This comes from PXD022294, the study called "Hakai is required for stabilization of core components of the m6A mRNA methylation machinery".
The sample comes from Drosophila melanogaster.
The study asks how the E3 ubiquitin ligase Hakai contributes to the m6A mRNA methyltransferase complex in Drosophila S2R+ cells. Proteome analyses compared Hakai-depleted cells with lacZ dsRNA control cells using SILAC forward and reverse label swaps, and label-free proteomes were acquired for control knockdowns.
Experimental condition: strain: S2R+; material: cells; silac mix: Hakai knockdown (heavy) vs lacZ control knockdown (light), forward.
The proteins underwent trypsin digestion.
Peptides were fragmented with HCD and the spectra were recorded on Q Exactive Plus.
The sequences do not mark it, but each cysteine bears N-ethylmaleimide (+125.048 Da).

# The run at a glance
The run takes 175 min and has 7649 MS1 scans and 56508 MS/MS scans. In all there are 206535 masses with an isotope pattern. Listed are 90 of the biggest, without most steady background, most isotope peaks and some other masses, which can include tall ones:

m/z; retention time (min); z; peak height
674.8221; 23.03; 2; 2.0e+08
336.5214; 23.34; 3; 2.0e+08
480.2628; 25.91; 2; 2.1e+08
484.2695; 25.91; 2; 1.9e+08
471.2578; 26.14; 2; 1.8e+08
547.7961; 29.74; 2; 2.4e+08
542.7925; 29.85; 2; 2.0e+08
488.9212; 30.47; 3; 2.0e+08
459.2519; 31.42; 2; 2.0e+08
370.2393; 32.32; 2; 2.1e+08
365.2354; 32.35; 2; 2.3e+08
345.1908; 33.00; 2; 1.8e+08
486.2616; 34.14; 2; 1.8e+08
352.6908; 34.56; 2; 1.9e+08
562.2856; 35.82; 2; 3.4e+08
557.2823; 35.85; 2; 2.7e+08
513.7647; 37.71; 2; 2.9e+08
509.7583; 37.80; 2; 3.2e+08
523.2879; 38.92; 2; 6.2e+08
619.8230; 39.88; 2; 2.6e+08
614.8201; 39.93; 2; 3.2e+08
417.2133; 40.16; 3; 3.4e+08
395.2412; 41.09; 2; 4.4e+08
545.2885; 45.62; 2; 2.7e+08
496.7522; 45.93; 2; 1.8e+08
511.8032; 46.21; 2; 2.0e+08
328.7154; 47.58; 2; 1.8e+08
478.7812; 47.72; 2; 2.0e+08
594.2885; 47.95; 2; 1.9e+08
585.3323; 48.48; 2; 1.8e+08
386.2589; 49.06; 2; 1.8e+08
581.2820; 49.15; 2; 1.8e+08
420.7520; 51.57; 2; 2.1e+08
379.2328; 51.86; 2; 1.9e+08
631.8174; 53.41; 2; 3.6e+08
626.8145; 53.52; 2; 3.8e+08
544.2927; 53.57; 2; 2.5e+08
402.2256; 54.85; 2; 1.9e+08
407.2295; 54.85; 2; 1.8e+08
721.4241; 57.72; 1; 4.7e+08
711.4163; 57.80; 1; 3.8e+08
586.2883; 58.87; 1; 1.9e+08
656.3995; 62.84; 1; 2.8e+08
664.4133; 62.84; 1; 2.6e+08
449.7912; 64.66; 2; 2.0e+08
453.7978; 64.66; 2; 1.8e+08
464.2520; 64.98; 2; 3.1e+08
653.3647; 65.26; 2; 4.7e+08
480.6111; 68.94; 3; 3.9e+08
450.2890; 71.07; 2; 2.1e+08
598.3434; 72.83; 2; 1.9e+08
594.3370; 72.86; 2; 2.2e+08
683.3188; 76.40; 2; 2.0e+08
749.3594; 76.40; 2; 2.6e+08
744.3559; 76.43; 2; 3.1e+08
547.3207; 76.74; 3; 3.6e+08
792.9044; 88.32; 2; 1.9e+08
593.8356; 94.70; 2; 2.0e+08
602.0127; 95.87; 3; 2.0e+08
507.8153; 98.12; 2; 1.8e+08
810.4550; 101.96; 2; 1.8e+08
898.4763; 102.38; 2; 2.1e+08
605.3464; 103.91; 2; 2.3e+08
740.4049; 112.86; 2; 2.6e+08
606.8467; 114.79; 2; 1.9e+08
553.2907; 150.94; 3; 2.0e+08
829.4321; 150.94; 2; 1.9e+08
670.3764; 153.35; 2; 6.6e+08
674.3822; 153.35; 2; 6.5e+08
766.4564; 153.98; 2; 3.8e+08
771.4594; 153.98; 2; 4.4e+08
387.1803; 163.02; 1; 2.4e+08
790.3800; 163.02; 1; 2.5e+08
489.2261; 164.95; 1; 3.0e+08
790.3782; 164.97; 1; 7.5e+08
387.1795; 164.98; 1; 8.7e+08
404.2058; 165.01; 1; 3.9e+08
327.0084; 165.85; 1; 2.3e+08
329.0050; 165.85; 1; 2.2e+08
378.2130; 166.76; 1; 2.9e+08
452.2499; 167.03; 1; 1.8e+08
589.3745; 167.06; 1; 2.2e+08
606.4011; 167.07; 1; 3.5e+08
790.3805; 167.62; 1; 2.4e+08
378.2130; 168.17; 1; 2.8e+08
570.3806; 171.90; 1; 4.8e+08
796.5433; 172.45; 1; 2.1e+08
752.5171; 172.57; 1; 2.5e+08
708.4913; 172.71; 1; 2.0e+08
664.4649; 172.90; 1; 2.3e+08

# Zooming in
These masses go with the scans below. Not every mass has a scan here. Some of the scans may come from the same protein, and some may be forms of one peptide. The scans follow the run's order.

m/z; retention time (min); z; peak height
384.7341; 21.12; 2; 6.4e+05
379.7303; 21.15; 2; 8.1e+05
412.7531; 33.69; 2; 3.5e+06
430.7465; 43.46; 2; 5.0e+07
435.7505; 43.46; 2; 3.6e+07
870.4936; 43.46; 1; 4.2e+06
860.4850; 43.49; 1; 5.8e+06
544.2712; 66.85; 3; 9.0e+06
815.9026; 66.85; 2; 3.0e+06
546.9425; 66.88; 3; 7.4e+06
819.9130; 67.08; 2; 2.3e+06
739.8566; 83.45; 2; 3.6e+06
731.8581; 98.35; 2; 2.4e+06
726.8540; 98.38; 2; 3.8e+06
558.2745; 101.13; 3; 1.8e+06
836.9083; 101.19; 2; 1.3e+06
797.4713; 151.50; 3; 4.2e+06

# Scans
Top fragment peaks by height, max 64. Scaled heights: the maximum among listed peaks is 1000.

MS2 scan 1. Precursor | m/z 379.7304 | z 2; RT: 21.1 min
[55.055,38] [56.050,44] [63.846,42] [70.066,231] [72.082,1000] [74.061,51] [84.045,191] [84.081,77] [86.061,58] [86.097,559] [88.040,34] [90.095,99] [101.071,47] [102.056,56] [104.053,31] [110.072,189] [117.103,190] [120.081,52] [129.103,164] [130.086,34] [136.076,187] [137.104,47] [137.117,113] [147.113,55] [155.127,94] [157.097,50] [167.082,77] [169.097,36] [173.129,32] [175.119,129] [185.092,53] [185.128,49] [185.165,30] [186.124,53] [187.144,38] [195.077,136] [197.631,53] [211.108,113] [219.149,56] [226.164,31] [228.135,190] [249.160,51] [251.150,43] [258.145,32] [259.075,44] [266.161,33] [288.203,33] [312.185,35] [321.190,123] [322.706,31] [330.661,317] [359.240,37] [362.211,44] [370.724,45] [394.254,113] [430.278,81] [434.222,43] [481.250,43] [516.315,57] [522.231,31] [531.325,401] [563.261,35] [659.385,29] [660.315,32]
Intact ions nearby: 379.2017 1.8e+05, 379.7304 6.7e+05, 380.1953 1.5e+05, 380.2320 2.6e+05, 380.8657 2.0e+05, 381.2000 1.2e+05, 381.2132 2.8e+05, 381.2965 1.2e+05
Peak labels:
m/z 72.082: imm. V
m/z 86.097: imm. L/I
m/z 531.325: y5
m/z 84.045: imm. Q-17
m/z 228.135: b2
m/z 175.119: y1
m/z 321.190: y6-18^2
m/z 211.108: b2-17
m/z 430.278: y4
m/z 74.061: imm. T
m/z 185.128: internal AL
m/z 101.071: imm. Q
m/z 370.724: parent-18^2
m/z 359.240: y3
m/z 288.203: y2
m/z 659.385: y6
Candidates, best first:
1. VQTAALR	99%

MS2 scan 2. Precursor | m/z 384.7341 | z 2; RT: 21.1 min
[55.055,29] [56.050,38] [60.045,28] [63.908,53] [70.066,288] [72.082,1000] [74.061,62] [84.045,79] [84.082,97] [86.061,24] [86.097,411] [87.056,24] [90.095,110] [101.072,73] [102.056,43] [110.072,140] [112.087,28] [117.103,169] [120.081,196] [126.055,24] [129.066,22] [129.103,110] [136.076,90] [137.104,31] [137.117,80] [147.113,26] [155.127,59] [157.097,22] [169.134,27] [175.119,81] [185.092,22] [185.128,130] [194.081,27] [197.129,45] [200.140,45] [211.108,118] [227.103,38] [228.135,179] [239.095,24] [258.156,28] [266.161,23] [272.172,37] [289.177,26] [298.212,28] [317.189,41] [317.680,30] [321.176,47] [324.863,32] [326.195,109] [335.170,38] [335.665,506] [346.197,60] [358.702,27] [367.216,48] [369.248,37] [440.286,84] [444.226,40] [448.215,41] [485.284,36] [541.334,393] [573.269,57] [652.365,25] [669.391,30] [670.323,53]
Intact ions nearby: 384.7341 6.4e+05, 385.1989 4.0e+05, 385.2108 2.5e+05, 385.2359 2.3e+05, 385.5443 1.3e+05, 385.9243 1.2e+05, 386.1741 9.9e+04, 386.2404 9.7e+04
Against scan 1, this peptide measures about 10.01 Da heavier. The peaks in common include that scan's b2. Shifted by that mass: scan 1's y1 to 185.128, y2 to 298.212, y3 to 369.248, y4 to 440.286, y5 to 541.334.
Peak labels:
m/z 72.082: imm. V
m/z 86.097: imm. L/I
m/z 541.334: y5
m/z 228.135: b2
m/z 185.128: y1
m/z 211.108: b2-17
m/z 326.195: y6-18^2
m/z 440.286: y4
m/z 84.045: imm. Q-17
m/z 101.072: imm. Q
m/z 74.061: imm. T
m/z 200.140: a2
m/z 369.248: y3
m/z 669.391: y6
m/z 298.212: y2
m/z 652.365: y6-17
Candidates, best first:
1. VQTAALR[Label:13C(6)15N(4)]	99%

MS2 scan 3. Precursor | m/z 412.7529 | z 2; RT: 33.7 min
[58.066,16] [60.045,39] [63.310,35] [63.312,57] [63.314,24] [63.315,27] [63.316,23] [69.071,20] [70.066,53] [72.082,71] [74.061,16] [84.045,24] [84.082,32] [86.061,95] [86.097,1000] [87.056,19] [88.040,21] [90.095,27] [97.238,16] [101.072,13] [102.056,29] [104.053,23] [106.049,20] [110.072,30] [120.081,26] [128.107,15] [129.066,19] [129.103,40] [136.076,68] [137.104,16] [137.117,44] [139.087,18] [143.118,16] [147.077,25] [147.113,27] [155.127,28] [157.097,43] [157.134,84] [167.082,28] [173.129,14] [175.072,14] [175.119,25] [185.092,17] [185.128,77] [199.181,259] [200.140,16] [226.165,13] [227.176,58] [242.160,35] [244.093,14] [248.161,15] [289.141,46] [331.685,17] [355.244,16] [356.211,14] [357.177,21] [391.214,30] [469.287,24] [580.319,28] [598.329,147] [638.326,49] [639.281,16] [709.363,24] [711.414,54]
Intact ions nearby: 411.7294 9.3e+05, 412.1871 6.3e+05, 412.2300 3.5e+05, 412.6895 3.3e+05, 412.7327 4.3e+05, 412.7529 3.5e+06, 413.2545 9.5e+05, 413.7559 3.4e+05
Peak labels:
m/z 86.097: imm. L/I
m/z 199.181: a2
m/z 598.329: y5
m/z 227.176: b2
m/z 711.414: y6
m/z 137.117: y1-18
m/z 60.045: imm. S
m/z 242.160: y2
m/z 102.056: imm. E
m/z 580.319: y5-18
m/z 155.127: y1
m/z 469.287: y4
m/z 84.045: imm. E-18
m/z 357.177: internal IEN
m/z 87.056: imm. N
m/z 355.244: y3
m/z 244.093: internal EN
Candidates, best first:
1. IIENLSK[Label:13C(6)15N(2)]	95%

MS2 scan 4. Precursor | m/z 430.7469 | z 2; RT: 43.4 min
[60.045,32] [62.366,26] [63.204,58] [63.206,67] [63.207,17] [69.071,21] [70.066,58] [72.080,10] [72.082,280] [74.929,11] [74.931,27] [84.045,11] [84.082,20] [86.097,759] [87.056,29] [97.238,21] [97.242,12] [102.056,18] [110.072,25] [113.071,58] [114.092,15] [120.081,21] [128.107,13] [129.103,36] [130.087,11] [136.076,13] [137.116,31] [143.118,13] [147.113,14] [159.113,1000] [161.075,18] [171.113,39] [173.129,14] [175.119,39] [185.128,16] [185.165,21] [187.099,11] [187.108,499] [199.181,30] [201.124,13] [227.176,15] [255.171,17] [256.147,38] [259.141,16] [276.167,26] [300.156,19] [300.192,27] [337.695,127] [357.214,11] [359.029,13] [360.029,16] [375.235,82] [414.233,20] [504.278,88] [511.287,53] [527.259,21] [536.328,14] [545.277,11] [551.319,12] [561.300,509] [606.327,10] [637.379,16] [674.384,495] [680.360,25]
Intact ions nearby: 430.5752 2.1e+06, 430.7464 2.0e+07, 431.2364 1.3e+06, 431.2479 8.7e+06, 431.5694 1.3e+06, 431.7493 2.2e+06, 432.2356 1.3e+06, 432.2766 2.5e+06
Peak labels:
m/z 159.113: a2
m/z 86.097: imm. L/I
m/z 561.300: y5
m/z 187.108: b2
m/z 674.384: y6
m/z 72.082: imm. V
m/z 337.695: y6^2
m/z 504.278: y4
m/z 375.235: y3
m/z 171.113: internal IG
m/z 175.119: y1
m/z 60.045: a1
m/z 300.192: b3
m/z 276.167: y2
m/z 300.156: internal IGE
m/z 102.056: imm. E
m/z 259.141: y2-17
m/z 173.129: internal VT-28
m/z 201.124: internal VT
m/z 143.118: internal IG-28
m/z 357.214: b4
m/z 84.045: imm. E-18
Candidates, best first:
1. SVIGEVTR	85%
2. none of these	15%

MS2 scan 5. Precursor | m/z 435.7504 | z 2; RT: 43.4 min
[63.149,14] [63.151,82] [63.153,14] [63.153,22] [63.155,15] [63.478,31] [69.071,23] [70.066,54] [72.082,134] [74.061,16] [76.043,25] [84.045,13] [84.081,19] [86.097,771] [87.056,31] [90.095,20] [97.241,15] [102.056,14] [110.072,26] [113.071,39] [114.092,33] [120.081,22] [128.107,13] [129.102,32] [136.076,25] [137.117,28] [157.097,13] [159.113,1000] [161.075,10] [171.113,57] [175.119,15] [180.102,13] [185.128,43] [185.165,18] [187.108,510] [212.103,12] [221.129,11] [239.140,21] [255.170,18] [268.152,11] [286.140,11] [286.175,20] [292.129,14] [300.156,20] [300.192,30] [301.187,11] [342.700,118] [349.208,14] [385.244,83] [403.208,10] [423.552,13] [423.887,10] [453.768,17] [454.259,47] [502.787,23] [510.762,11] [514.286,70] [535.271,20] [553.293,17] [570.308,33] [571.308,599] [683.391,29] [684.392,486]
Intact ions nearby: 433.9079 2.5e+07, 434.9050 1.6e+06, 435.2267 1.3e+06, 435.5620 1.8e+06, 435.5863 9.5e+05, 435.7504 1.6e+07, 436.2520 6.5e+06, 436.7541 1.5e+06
Compared with scan 4, the neutral mass is about 10.01 Da heavier. Shared peaks include scan 4's b2 and b3. Shifted by that mass: that scan's y1 to 185.128, y2 to 286.175, y3 to 385.244, y4 to 514.286, y5 to 571.308.
Peak labels:
m/z 159.113: a2
m/z 86.097: imm. L/I
m/z 571.308: y5
m/z 187.108: b2
m/z 684.392: y6
m/z 72.082: imm. V
m/z 342.700: y6^2
m/z 385.244: y3
m/z 514.286: y4
m/z 171.113: internal IG
m/z 185.128: y1
m/z 300.192: b3
m/z 286.175: y2
m/z 300.156: internal IGE
m/z 553.293: y5-18
m/z 74.061: imm. T
m/z 102.056: imm. E
m/z 84.045: imm. E-18
m/z 286.140: internal GEV
Candidates, best first:
1. SVIGEVTR[Label:13C(6)15N(4)]	99%

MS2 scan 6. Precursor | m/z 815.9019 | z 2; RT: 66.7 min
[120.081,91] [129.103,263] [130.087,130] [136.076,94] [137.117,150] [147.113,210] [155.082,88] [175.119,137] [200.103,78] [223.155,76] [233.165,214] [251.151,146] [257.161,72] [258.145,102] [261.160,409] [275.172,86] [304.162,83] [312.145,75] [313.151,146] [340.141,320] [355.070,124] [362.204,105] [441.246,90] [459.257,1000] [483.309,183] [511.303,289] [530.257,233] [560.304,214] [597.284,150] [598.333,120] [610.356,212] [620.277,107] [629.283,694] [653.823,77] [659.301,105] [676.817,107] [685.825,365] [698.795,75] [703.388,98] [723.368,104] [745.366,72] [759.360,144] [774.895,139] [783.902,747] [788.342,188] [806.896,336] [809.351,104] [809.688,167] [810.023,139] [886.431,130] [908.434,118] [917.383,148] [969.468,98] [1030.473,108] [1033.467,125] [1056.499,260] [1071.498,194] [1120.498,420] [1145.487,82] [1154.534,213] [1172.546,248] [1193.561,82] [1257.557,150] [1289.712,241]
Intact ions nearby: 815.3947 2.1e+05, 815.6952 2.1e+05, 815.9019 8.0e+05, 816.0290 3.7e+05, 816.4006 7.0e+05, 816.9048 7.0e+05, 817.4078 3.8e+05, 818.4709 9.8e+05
Peak labels:
m/z 459.257: y4
m/z 783.902: parent-64^2
m/z 629.283: y10^2
m/z 1120.498: y9
m/z 261.160: b2
m/z 685.825: y11^2
m/z 806.896: parent-18^2
m/z 511.303: b4
m/z 129.103: y1-18
m/z 1056.499: y9-64
m/z 1172.546: b9
m/z 233.165: a2
m/z 560.304: y5
m/z 1154.534: b9-18
m/z 147.113: y1
m/z 1071.498: b8
m/z 483.309: a4
m/z 597.284: y10-64^2
m/z 1257.557: y10
m/z 251.151: internal LH
m/z 313.151: internal PSQ
m/z 759.360: y12^2
m/z 130.087: y1-17
m/z 886.431: y7
m/z 1033.467: y8
m/z 598.333: b5
m/z 908.434: b7
m/z 620.277: y10-18^2
m/z 676.817: y11-18^2
m/z 362.204: y3
m/z 723.368: y6
m/z 258.145: y2-17
m/z 969.468: y8-64
m/z 136.076: imm. Y
m/z 120.081: imm. F
m/z 441.246: y4-18
m/z 275.172: y2
m/z 1193.561: y10-64
m/z 653.823: y11-64^2
m/z 223.155: internal LH-28
m/z 257.161: y2-18
m/z 745.366: b6
Candidates, best first:
1. LFLHSM[Oxidation]YYTPSQK	99%

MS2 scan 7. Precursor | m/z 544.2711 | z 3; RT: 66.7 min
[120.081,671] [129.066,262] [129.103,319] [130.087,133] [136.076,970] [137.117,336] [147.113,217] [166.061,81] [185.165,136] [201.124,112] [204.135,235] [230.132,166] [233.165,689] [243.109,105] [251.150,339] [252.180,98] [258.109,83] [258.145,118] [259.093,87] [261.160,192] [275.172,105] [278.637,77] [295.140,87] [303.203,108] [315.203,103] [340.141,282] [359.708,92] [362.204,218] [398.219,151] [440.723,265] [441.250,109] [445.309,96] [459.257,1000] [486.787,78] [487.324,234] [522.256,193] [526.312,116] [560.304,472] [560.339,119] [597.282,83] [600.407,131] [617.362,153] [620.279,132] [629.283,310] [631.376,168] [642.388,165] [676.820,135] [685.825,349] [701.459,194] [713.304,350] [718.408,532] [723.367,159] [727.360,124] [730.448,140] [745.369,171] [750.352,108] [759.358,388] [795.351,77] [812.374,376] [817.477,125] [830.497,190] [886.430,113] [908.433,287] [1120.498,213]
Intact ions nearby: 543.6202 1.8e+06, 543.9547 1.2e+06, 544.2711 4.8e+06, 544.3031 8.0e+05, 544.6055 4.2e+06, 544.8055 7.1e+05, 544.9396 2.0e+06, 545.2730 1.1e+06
Same neutral mass as scan 6, at another charge and at about the same time. Shared peaks include that scan's y4, y5, y6, y7, y9, y10^2, y11^2 and y12^2.
Peak labels:
m/z 459.257: y4
m/z 136.076: imm. Y
m/z 233.165: a2
m/z 120.081: imm. F
m/z 560.304: y5
m/z 759.358: y12^2
m/z 685.825: y11^2
m/z 251.150: internal LH
m/z 129.103: y1-18
m/z 629.283: y10^2
m/z 908.433: b7
m/z 362.204: y3
m/z 147.113: y1
m/z 1120.498: y9
m/z 261.160: b2
m/z 745.369: b6
m/z 230.132: y4^2
m/z 723.367: y6
m/z 398.219: internal FLH
m/z 676.820: y11-18^2
m/z 130.087: y1-17
m/z 620.279: y10-18^2
m/z 727.360: b6-18
m/z 258.145: y2-17
m/z 886.430: y7
m/z 441.250: y4-18
m/z 750.352: y12-18^2
m/z 275.172: y2
m/z 597.282: y10-64^2
Candidates, best first:
1. LFLHSM[Oxidation]YYTPSQK	99%

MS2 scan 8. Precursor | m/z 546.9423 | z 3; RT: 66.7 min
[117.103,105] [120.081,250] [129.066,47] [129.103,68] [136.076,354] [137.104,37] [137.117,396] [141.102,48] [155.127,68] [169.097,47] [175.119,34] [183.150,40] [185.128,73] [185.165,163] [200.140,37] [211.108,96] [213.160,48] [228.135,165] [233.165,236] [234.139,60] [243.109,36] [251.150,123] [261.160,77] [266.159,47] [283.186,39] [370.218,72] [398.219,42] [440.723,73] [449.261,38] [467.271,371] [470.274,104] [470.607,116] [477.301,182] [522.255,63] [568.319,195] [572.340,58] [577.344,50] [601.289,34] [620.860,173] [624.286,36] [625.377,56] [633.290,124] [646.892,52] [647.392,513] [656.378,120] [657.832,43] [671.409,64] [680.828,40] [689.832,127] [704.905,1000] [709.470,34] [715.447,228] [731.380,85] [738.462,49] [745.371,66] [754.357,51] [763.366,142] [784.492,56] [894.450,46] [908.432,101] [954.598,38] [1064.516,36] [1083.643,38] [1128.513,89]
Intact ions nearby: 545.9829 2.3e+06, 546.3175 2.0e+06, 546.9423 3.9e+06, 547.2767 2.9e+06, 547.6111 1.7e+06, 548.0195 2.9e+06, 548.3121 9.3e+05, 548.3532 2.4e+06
Relative to scan 7, this peptide measures about 8.01 Da heavier. The peaks in common include that scan's b2, b6 and b7. Shifted by that mass, divided by the ion's charge: scan 7's y1 to 155.127, y2 to 283.186, y3 to 370.218, y4 to 467.271, y4^2 to 234.139.
Peak labels:
m/z 137.117: y1-18
m/z 467.271: y4
m/z 136.076: imm. Y
m/z 120.081: imm. F
m/z 233.165: a2
m/z 568.319: y5
m/z 763.366: y12^2
m/z 689.832: y11^2
m/z 633.290: y10^2
m/z 908.432: b7
m/z 1128.513: y9
m/z 731.380: y6
m/z 261.160: b2
m/z 370.218: y3
m/z 155.127: y1
m/z 745.371: b6
m/z 234.139: y4^2
m/z 754.357: y12-18^2
m/z 266.159: y2-17
m/z 894.450: y7
m/z 657.832: y11-64^2
m/z 398.219: internal FLH
m/z 680.828: y11-18^2
m/z 283.186: y2
m/z 449.261: y4-18
m/z 624.286: y10-18^2
m/z 1064.516: y9-64
m/z 601.289: y10-64^2
Candidates, best first:
1. LFLHSM[Oxidation]YYTPSQK[Label:13C(6)15N(2)]	99%

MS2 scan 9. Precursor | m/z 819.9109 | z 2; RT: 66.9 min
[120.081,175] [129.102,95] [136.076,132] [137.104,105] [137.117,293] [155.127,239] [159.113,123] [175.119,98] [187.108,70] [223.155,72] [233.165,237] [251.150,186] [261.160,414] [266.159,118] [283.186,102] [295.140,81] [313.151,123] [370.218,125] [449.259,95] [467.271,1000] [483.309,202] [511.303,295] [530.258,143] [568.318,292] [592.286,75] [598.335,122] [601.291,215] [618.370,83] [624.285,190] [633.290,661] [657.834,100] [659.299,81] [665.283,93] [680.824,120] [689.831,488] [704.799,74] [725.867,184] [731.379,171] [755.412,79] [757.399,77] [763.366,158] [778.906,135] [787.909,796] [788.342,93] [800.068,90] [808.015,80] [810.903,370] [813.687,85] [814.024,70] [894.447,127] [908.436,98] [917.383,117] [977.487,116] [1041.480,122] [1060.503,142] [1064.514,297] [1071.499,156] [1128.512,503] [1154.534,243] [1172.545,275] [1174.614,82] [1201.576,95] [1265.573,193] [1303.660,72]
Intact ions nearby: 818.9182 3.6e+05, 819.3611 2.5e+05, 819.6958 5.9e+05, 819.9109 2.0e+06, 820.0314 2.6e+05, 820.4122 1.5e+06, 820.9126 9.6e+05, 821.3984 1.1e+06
Same neutral mass as scan 8, in a different charge state and at about the same time. Shared peaks include that scan's y4, y5, y6, y7, y9, y10^2, y11^2 and y12^2.
Peak labels:
m/z 467.271: y4
m/z 787.909: parent-64^2
m/z 633.290: y10^2
m/z 1128.512: y9
m/z 689.831: y11^2
m/z 261.160: b2
m/z 810.903: parent-18^2
m/z 1064.514: y9-64
m/z 511.303: b4
m/z 137.117: y1-18
m/z 568.318: y5
m/z 1172.545: b9
m/z 1154.534: b9-18
m/z 155.127: y1
m/z 233.165: a2
m/z 601.291: y10-64^2
m/z 483.309: a4
m/z 1265.573: y10
m/z 624.285: y10-18^2
m/z 251.150: internal LH
m/z 120.081: imm. F
m/z 731.379: y6
m/z 763.366: y12^2
m/z 1071.499: b8
m/z 136.076: imm. Y
m/z 894.447: y7
m/z 370.218: y3
m/z 313.151: internal PSQ
m/z 1041.480: y8
m/z 598.335: b5
m/z 680.824: y11-18^2
m/z 266.159: y2-17
m/z 977.487: y8-64
m/z 283.186: y2
m/z 657.834: y11-64^2
m/z 908.436: b7
m/z 1201.576: y10-64
m/z 449.259: y4-18
m/z 295.140: internal PSQ-18
m/z 223.155: internal LH-28
Candidates, best first:
1. LFLHSM[Oxidation]YYTPSQK[Label:13C(6)15N(2)]	99%

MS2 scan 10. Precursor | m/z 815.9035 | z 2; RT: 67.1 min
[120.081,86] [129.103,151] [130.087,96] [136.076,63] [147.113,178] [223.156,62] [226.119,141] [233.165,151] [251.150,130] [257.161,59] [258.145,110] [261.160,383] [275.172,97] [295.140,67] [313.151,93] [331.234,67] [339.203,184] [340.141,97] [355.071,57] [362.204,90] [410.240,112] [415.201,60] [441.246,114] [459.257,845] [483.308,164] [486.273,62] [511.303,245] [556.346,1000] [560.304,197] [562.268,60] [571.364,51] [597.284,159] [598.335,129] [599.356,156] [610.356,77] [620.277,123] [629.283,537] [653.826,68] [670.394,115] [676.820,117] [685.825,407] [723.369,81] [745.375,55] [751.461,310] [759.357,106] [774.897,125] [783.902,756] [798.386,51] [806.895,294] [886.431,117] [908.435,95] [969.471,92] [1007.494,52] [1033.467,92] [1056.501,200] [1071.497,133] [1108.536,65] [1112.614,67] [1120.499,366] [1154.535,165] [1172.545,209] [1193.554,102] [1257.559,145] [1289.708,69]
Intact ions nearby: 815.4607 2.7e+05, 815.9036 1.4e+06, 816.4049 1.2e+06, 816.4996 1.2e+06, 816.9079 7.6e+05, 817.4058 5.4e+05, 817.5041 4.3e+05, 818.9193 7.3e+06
The same neutral mass as scan 7, in a different charge state and at about the same time. The peaks in common include scan 7's y4, y5, y6, y7, y9, y10^2, y11^2 and y12^2.
Peak labels:
m/z 459.257: y4
m/z 783.902: parent-64^2
m/z 629.283: y10^2
m/z 685.825: y11^2
m/z 261.160: b2
m/z 1120.499: y9
m/z 806.895: parent-18^2
m/z 511.303: b4
m/z 1172.545: b9
m/z 1056.501: y9-64
m/z 560.304: y5
m/z 147.113: y1
m/z 1154.535: b9-18
m/z 483.308: a4
m/z 597.284: y10-64^2
m/z 233.165: a2
m/z 129.103: y1-18
m/z 1257.559: y10
m/z 1071.497: b8
m/z 251.150: internal LH
m/z 598.335: b5
m/z 620.277: y10-18^2
m/z 886.431: y7
m/z 676.820: y11-18^2
m/z 441.246: y4-18
m/z 258.145: y2-17
m/z 759.357: y12^2
m/z 1193.554: y10-64
m/z 275.172: y2
m/z 130.087: y1-17
m/z 908.435: b7
m/z 313.151: internal PSQ
m/z 1033.467: y8
m/z 969.471: y8-64
m/z 362.204: y3
m/z 120.081: imm. F
m/z 723.369: y6
m/z 653.826: y11-64^2
m/z 295.140: internal PSQ-18
m/z 136.076: imm. Y
m/z 223.156: internal LH-28
m/z 257.161: y2-18
m/z 745.375: b6
m/z 1007.494: b8-64
Candidates, best first:
1. LFLHSM[Oxidation]YYTPSQK	99%

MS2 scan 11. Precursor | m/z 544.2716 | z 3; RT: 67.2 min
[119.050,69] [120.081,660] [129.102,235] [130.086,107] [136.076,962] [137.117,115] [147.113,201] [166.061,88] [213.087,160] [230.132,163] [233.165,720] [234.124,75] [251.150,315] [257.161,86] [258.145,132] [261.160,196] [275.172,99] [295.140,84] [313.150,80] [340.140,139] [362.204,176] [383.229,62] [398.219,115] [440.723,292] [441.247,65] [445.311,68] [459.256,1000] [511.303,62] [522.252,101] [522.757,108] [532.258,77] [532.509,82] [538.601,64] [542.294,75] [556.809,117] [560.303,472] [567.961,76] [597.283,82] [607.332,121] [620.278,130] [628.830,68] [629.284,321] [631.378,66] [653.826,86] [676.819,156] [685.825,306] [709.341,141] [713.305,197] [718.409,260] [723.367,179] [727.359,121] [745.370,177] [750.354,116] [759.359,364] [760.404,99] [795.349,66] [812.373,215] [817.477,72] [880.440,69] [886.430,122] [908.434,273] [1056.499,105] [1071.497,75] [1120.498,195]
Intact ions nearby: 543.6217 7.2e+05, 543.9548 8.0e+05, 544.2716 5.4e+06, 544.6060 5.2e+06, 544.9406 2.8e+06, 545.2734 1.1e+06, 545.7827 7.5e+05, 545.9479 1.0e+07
Same neutral mass as scan 10, in a different charge state and at about the same time. Shared peaks include scan 10's y4, y5, y6, y7, y9, y10^2, y11^2 and y12^2.
Peak labels:
m/z 459.256: y4
m/z 136.076: imm. Y
m/z 233.165: a2
m/z 120.081: imm. F
m/z 560.303: y5
m/z 759.359: y12^2
m/z 629.284: y10^2
m/z 251.150: internal LH
m/z 685.825: y11^2
m/z 908.434: b7
m/z 129.102: y1-18
m/z 147.113: y1
m/z 261.160: b2
m/z 1120.498: y9
m/z 723.367: y6
m/z 745.370: b6
m/z 362.204: y3
m/z 230.132: y4^2
m/z 676.819: y11-18^2
m/z 258.145: y2-17
m/z 620.278: y10-18^2
m/z 886.430: y7
m/z 727.359: b6-18
m/z 750.354: y12-18^2
m/z 398.219: internal FLH
m/z 130.086: y1-17
m/z 1056.499: y9-64
m/z 275.172: y2
m/z 257.161: y2-18
m/z 653.826: y11-64^2
m/z 295.140: internal PSQ-18
m/z 597.283: y10-64^2
m/z 313.150: internal PSQ
m/z 1071.497: b8
m/z 542.294: y5-18
m/z 880.440: a7
m/z 441.247: y4-18
m/z 511.303: b4
Candidates, best first:
1. LFLHSM[Oxidation]YYTPSQK	99%

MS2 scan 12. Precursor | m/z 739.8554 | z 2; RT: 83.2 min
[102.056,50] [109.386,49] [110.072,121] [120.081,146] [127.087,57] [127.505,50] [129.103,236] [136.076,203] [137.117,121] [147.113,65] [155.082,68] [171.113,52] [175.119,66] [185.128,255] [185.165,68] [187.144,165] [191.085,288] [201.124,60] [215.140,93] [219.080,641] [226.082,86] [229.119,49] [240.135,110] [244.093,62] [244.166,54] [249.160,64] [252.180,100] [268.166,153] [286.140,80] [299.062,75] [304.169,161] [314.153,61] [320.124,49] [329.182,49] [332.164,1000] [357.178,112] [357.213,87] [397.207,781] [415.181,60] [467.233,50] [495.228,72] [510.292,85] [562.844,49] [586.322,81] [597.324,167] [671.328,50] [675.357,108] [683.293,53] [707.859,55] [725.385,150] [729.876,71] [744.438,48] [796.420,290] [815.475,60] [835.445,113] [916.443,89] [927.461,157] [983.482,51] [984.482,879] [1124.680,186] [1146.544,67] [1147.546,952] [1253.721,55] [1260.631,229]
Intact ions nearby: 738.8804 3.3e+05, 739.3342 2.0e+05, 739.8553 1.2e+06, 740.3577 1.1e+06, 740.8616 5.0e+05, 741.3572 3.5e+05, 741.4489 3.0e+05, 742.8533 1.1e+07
Peak labels:
m/z 332.164: b3
m/z 1147.546: y10
m/z 984.482: y9
m/z 397.207: y3
m/z 219.080: b2
m/z 796.420: y7
m/z 191.085: a2
m/z 185.128: y1
m/z 1260.631: y11
m/z 136.076: imm. Y
m/z 597.324: y5
m/z 304.169: a3
m/z 927.461: y8
m/z 268.166: b3-64
m/z 725.385: y6
m/z 510.292: y4
m/z 495.228: b4
m/z 155.082: b2-64
m/z 314.153: b3-18
m/z 201.124: internal SI
m/z 707.859: parent-64^2
m/z 683.293: b6
m/z 467.233: a4
m/z 329.182: internal QSI
Candidates, best first:
1. M[Oxidation]ALYGMAQSIPDR[Label:13C(6)15N(4)]	99%

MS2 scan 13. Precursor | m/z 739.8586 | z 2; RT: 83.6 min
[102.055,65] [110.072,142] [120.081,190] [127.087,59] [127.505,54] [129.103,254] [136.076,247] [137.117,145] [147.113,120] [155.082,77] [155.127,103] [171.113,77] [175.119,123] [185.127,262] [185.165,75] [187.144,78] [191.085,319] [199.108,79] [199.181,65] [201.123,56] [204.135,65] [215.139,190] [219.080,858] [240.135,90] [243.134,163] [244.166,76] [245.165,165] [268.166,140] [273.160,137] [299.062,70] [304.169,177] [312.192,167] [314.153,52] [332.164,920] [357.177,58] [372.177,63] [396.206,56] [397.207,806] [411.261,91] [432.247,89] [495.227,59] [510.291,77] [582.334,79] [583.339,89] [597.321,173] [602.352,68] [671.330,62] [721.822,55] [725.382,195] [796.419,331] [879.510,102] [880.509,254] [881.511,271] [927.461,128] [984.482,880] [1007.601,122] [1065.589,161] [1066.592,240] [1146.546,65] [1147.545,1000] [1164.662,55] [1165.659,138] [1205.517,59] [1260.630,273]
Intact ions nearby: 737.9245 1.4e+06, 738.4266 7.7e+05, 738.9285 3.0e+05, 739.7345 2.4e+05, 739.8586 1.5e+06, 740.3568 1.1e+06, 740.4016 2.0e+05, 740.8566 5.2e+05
The same precursor as scan 12 and at about the same time. Recurring here: scan 12's y4, y5, y6, y7, y8, y9, y10 and y11.
Peak labels:
m/z 1147.545: y10
m/z 332.164: b3
m/z 984.482: y9
m/z 219.080: b2
m/z 397.207: y3
m/z 796.419: y7
m/z 191.085: a2
m/z 1260.630: y11
m/z 185.127: y1
m/z 136.076: imm. Y
m/z 725.382: y6
m/z 304.169: a3
m/z 597.321: y5
m/z 268.166: b3-64
m/z 927.461: y8
m/z 510.291: y4
m/z 155.082: b2-64
m/z 495.227: b4
m/z 201.123: internal SI
m/z 314.153: b3-18
Candidates, best first:
1. M[Oxidation]ALYGMAQSIPDR[Label:13C(6)15N(4)]	99%

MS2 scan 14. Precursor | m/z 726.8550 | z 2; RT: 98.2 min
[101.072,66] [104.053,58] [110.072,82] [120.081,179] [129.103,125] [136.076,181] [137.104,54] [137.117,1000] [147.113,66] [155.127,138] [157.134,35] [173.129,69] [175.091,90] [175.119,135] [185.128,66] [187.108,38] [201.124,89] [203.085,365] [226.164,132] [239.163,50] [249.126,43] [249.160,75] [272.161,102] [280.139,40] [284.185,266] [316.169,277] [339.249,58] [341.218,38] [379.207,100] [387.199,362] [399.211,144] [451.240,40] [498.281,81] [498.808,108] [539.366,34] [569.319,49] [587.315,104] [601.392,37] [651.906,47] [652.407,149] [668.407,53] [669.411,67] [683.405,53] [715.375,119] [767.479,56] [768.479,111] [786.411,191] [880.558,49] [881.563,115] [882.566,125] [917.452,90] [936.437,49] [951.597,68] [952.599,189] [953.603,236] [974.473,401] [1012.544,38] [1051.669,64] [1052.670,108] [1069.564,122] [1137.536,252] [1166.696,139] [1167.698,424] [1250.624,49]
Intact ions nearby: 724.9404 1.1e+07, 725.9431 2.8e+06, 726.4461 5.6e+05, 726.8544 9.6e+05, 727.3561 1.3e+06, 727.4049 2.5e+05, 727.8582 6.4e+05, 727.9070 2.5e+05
Peak labels:
m/z 974.473: y9
m/z 203.085: b2
m/z 387.199: y3
m/z 316.169: b3
m/z 1137.536: y10
m/z 786.411: y7
m/z 136.076: imm. Y
m/z 175.119: y1
m/z 715.375: y6
m/z 587.315: y5
m/z 917.452: y8
m/z 175.091: a2
m/z 101.072: imm. Q
m/z 104.053: imm. M
m/z 1250.624: y11
Candidates, best first:
1. MALYGMAQSIPDR	99%

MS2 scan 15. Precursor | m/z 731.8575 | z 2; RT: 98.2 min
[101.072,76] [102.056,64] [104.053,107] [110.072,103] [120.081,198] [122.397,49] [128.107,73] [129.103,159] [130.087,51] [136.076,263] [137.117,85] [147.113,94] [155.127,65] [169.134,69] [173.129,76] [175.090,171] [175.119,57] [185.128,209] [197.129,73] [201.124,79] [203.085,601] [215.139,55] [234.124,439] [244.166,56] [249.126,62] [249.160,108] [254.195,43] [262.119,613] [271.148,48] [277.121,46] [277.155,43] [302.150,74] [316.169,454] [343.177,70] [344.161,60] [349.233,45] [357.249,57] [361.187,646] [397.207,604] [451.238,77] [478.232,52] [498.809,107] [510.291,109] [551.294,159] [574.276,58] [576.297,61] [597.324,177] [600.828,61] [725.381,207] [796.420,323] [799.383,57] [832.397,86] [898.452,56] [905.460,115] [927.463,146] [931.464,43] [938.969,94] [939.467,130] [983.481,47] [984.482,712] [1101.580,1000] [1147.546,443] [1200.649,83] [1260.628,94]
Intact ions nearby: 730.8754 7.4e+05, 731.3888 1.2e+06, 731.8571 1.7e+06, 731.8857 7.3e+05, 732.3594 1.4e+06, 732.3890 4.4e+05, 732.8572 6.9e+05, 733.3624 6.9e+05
Compared with scan 14, this peptide measures about 10.00 Da heavier. The peaks in common include that scan's b2 and b3. Moved by the same mass: that scan's y1 to 185.128, y3 to 397.207, y5 to 597.324, y6 to 725.381, y7 to 796.420.
Peak labels:
m/z 984.482: y9
m/z 397.207: y3
m/z 203.085: b2
m/z 316.169: b3
m/z 1147.546: y10
m/z 796.420: y7
m/z 136.076: imm. Y
m/z 185.128: y1
m/z 725.381: y6
m/z 597.324: y5
m/z 175.090: a2
m/z 927.463: y8
m/z 510.291: y4
m/z 249.160: internal LY-28
m/z 104.053: imm. M
m/z 1260.628: y11
m/z 201.124: internal SI
m/z 173.129: internal SI-28
m/z 101.072: imm. Q
m/z 574.276: y10^2
m/z 277.155: internal LY
Candidates, best first:
1. MALYGMAQSIPDR[Label:13C(6)15N(4)]	99%

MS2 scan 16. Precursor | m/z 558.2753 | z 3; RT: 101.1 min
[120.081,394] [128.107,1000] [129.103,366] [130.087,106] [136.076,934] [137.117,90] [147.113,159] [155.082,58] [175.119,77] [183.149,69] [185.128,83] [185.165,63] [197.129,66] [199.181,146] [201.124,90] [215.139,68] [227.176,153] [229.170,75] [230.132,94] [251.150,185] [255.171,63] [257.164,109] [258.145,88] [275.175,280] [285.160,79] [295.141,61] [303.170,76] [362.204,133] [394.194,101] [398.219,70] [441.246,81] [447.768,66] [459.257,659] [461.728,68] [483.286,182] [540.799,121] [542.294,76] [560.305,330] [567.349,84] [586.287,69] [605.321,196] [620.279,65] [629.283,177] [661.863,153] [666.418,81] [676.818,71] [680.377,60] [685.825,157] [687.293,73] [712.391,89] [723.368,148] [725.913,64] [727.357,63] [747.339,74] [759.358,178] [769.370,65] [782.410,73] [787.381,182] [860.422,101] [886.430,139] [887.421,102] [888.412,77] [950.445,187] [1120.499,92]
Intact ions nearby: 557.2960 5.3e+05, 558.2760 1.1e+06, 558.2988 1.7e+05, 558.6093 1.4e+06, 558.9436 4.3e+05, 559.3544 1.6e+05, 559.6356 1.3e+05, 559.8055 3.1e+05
Compared with scan 11, this peptide measures about 42.01 Da heavier. The peaks in common include scan 11's y4^2, y5, y6, y7, y9, y10^2, y11^2 and y12^2. Moved by the same mass: that scan's b2 to 303.170, b6 to 787.381, b7 to 950.445.
Peak labels:
m/z 128.107: a1
m/z 136.076: imm. Y
m/z 459.257: y4
m/z 120.081: imm. F
m/z 129.103: y1-18
m/z 560.305: y5
m/z 275.175: y2
m/z 950.445: b7
m/z 251.150: internal LH
m/z 787.381: b6
m/z 759.358: y12^2
m/z 629.283: y10^2
m/z 147.113: y1
m/z 685.825: y11^2
m/z 723.368: y6
m/z 886.430: y7
m/z 362.204: y3
m/z 130.087: y1-17
m/z 394.194: b6^2
m/z 230.132: y4^2
m/z 1120.499: y9
m/z 258.145: y2-17
m/z 441.246: y4-18
m/z 285.160: b2-18
m/z 542.294: y5-18
m/z 303.170: b2
m/z 676.818: y11-18^2
m/z 398.219: internal FLH
m/z 620.279: y10-18^2
m/z 769.370: b6-18
m/z 727.357: y12-64^2
Candidates, best first:
1. [Acetyl]-LFLHSM[Oxidation]YYTPSQK	75%
2. none of these	25%

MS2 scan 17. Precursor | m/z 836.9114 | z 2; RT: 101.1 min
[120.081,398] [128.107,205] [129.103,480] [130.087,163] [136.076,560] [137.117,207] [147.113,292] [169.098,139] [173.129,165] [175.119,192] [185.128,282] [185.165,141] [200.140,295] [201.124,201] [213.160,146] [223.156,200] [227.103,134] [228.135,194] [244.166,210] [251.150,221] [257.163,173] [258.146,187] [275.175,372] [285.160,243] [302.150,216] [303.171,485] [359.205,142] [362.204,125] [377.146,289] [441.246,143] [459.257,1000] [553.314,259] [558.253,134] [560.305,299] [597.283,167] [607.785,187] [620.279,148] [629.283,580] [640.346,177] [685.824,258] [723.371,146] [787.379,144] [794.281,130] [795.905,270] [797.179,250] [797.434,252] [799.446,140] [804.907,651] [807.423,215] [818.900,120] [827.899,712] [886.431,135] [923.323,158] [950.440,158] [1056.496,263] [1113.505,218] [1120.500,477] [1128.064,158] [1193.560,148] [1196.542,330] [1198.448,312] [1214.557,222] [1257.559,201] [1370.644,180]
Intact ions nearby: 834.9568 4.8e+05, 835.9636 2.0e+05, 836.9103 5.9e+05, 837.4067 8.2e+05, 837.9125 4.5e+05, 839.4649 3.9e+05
Against scan 11, the neutral mass is about 42.02 Da heavier. Recurring here: that scan's y3, y4, y5, y6, y7, y9, y10^2 and y11^2. Shifted by that mass: scan 11's b2 to 303.171, b4 to 553.314, b6 to 787.379, b7 to 950.440, b8 to 1113.505.
Peak labels:
m/z 459.257: y4
m/z 827.899: parent-18^2
m/z 804.907: parent-64^2
m/z 629.283: y10^2
m/z 136.076: imm. Y
m/z 303.171: b2
m/z 129.103: y1-18
m/z 1120.500: y9
m/z 120.081: imm. F
m/z 275.175: y2
m/z 1196.542: b9-18
m/z 560.305: y5
m/z 147.113: y1
m/z 1056.496: y9-64
m/z 553.314: b4
m/z 685.824: y11^2
m/z 285.160: b2-18
m/z 1214.557: b9
m/z 251.150: internal LH
m/z 1113.505: b8
m/z 128.107: a1
m/z 1257.559: y10
m/z 223.156: internal LH-28
m/z 607.785: b9^2
m/z 258.146: y2-17
m/z 1370.644: y11
m/z 640.346: b5
m/z 257.163: y2-18
m/z 597.283: y10-64^2
m/z 130.087: y1-17
m/z 950.440: b7
m/z 1193.560: y10-64
m/z 620.279: y10-18^2
m/z 723.371: y6
m/z 787.379: b6
m/z 441.246: y4-18
m/z 886.431: y7
m/z 362.204: y3
Candidates, best first:
1. [Acetyl]-LFLHSM[Oxidation]YYTPSQK	70%
2. none of these	30%

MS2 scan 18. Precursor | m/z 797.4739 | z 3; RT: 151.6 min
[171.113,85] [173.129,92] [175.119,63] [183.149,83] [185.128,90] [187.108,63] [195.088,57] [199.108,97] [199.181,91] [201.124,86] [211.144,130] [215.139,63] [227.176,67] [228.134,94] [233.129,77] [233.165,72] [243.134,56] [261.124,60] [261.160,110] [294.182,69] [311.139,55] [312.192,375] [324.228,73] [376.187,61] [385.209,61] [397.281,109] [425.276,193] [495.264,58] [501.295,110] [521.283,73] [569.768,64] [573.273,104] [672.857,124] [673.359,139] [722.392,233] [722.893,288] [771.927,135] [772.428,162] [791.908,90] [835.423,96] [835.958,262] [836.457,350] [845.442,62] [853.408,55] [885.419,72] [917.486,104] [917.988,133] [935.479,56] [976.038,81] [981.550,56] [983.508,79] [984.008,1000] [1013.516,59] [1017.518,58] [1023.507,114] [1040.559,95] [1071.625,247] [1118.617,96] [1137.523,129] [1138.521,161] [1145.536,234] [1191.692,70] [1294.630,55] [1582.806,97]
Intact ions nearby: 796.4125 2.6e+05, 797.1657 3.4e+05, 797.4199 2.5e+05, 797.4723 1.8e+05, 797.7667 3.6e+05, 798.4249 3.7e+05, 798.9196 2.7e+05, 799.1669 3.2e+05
Peak labels:
m/z 1071.625: y9
m/z 521.283: b5
m/z 1191.692: b11
m/z 175.119: y1
m/z 195.088: b2
Candidates, best first:
1. HGVVQPLLSFIKPDIPITFLR	90%

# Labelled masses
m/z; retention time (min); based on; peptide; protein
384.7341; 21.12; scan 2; VQTAALR[Label:13C(6)15N(4)]; Kap-alpha3
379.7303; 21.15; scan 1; VQTAALR; Kap-alpha3
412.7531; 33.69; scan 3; IIENLSK[Label:13C(6)15N(2)]; Kap-alpha3
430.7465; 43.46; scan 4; SVIGEVTR; Sply
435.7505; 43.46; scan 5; SVIGEVTR[Label:13C(6)15N(4)]; Sply
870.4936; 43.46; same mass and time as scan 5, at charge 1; SVIGEVTR[Label:13C(6)15N(4)]; Sply
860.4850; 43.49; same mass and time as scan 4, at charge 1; SVIGEVTR; Sply
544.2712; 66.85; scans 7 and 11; LFLHSM[Oxidation]YYTPSQK; Sply
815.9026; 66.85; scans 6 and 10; LFLHSM[Oxidation]YYTPSQK; Sply
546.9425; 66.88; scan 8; LFLHSM[Oxidation]YYTPSQK[Label:13C(6)15N(2)]; Sply
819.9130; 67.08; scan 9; LFLHSM[Oxidation]YYTPSQK[Label:13C(6)15N(2)]; Sply
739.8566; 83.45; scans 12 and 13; M[Oxidation]ALYGMAQSIPDR[Label:13C(6)15N(4)]; Sply
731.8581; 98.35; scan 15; MALYGMAQSIPDR[Label:13C(6)15N(4)]; Sply
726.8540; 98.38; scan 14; MALYGMAQSIPDR; Sply
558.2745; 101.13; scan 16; [Acetyl]-LFLHSM[Oxidation]YYTPSQK (uncertain); Sply, if the peptide is right
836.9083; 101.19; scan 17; [Acetyl]-LFLHSM[Oxidation]YYTPSQK (uncertain); Sply, if the peptide is right
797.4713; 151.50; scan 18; HGVVQPLLSFIKPDIPITFLR; Kap-alpha3

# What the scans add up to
- Scans 1, 2, 3 and 18: 3 peptides of Karyopherin alpha 3 (Kap-alpha3, O76522). These scans cover residues 193-213, 295-301 and 368-374 of its 514 residues.
- Scans 4, 5, 6, 7, 8, 9, 10, 11, 12, 13, 14 and 15: 3 peptides of Sphingosine-1-phosphate lyase (Sply, Q9V7Y2). These scans cover residues 512-545 of its 545 residues. Scans 16 and 17 may belong here too.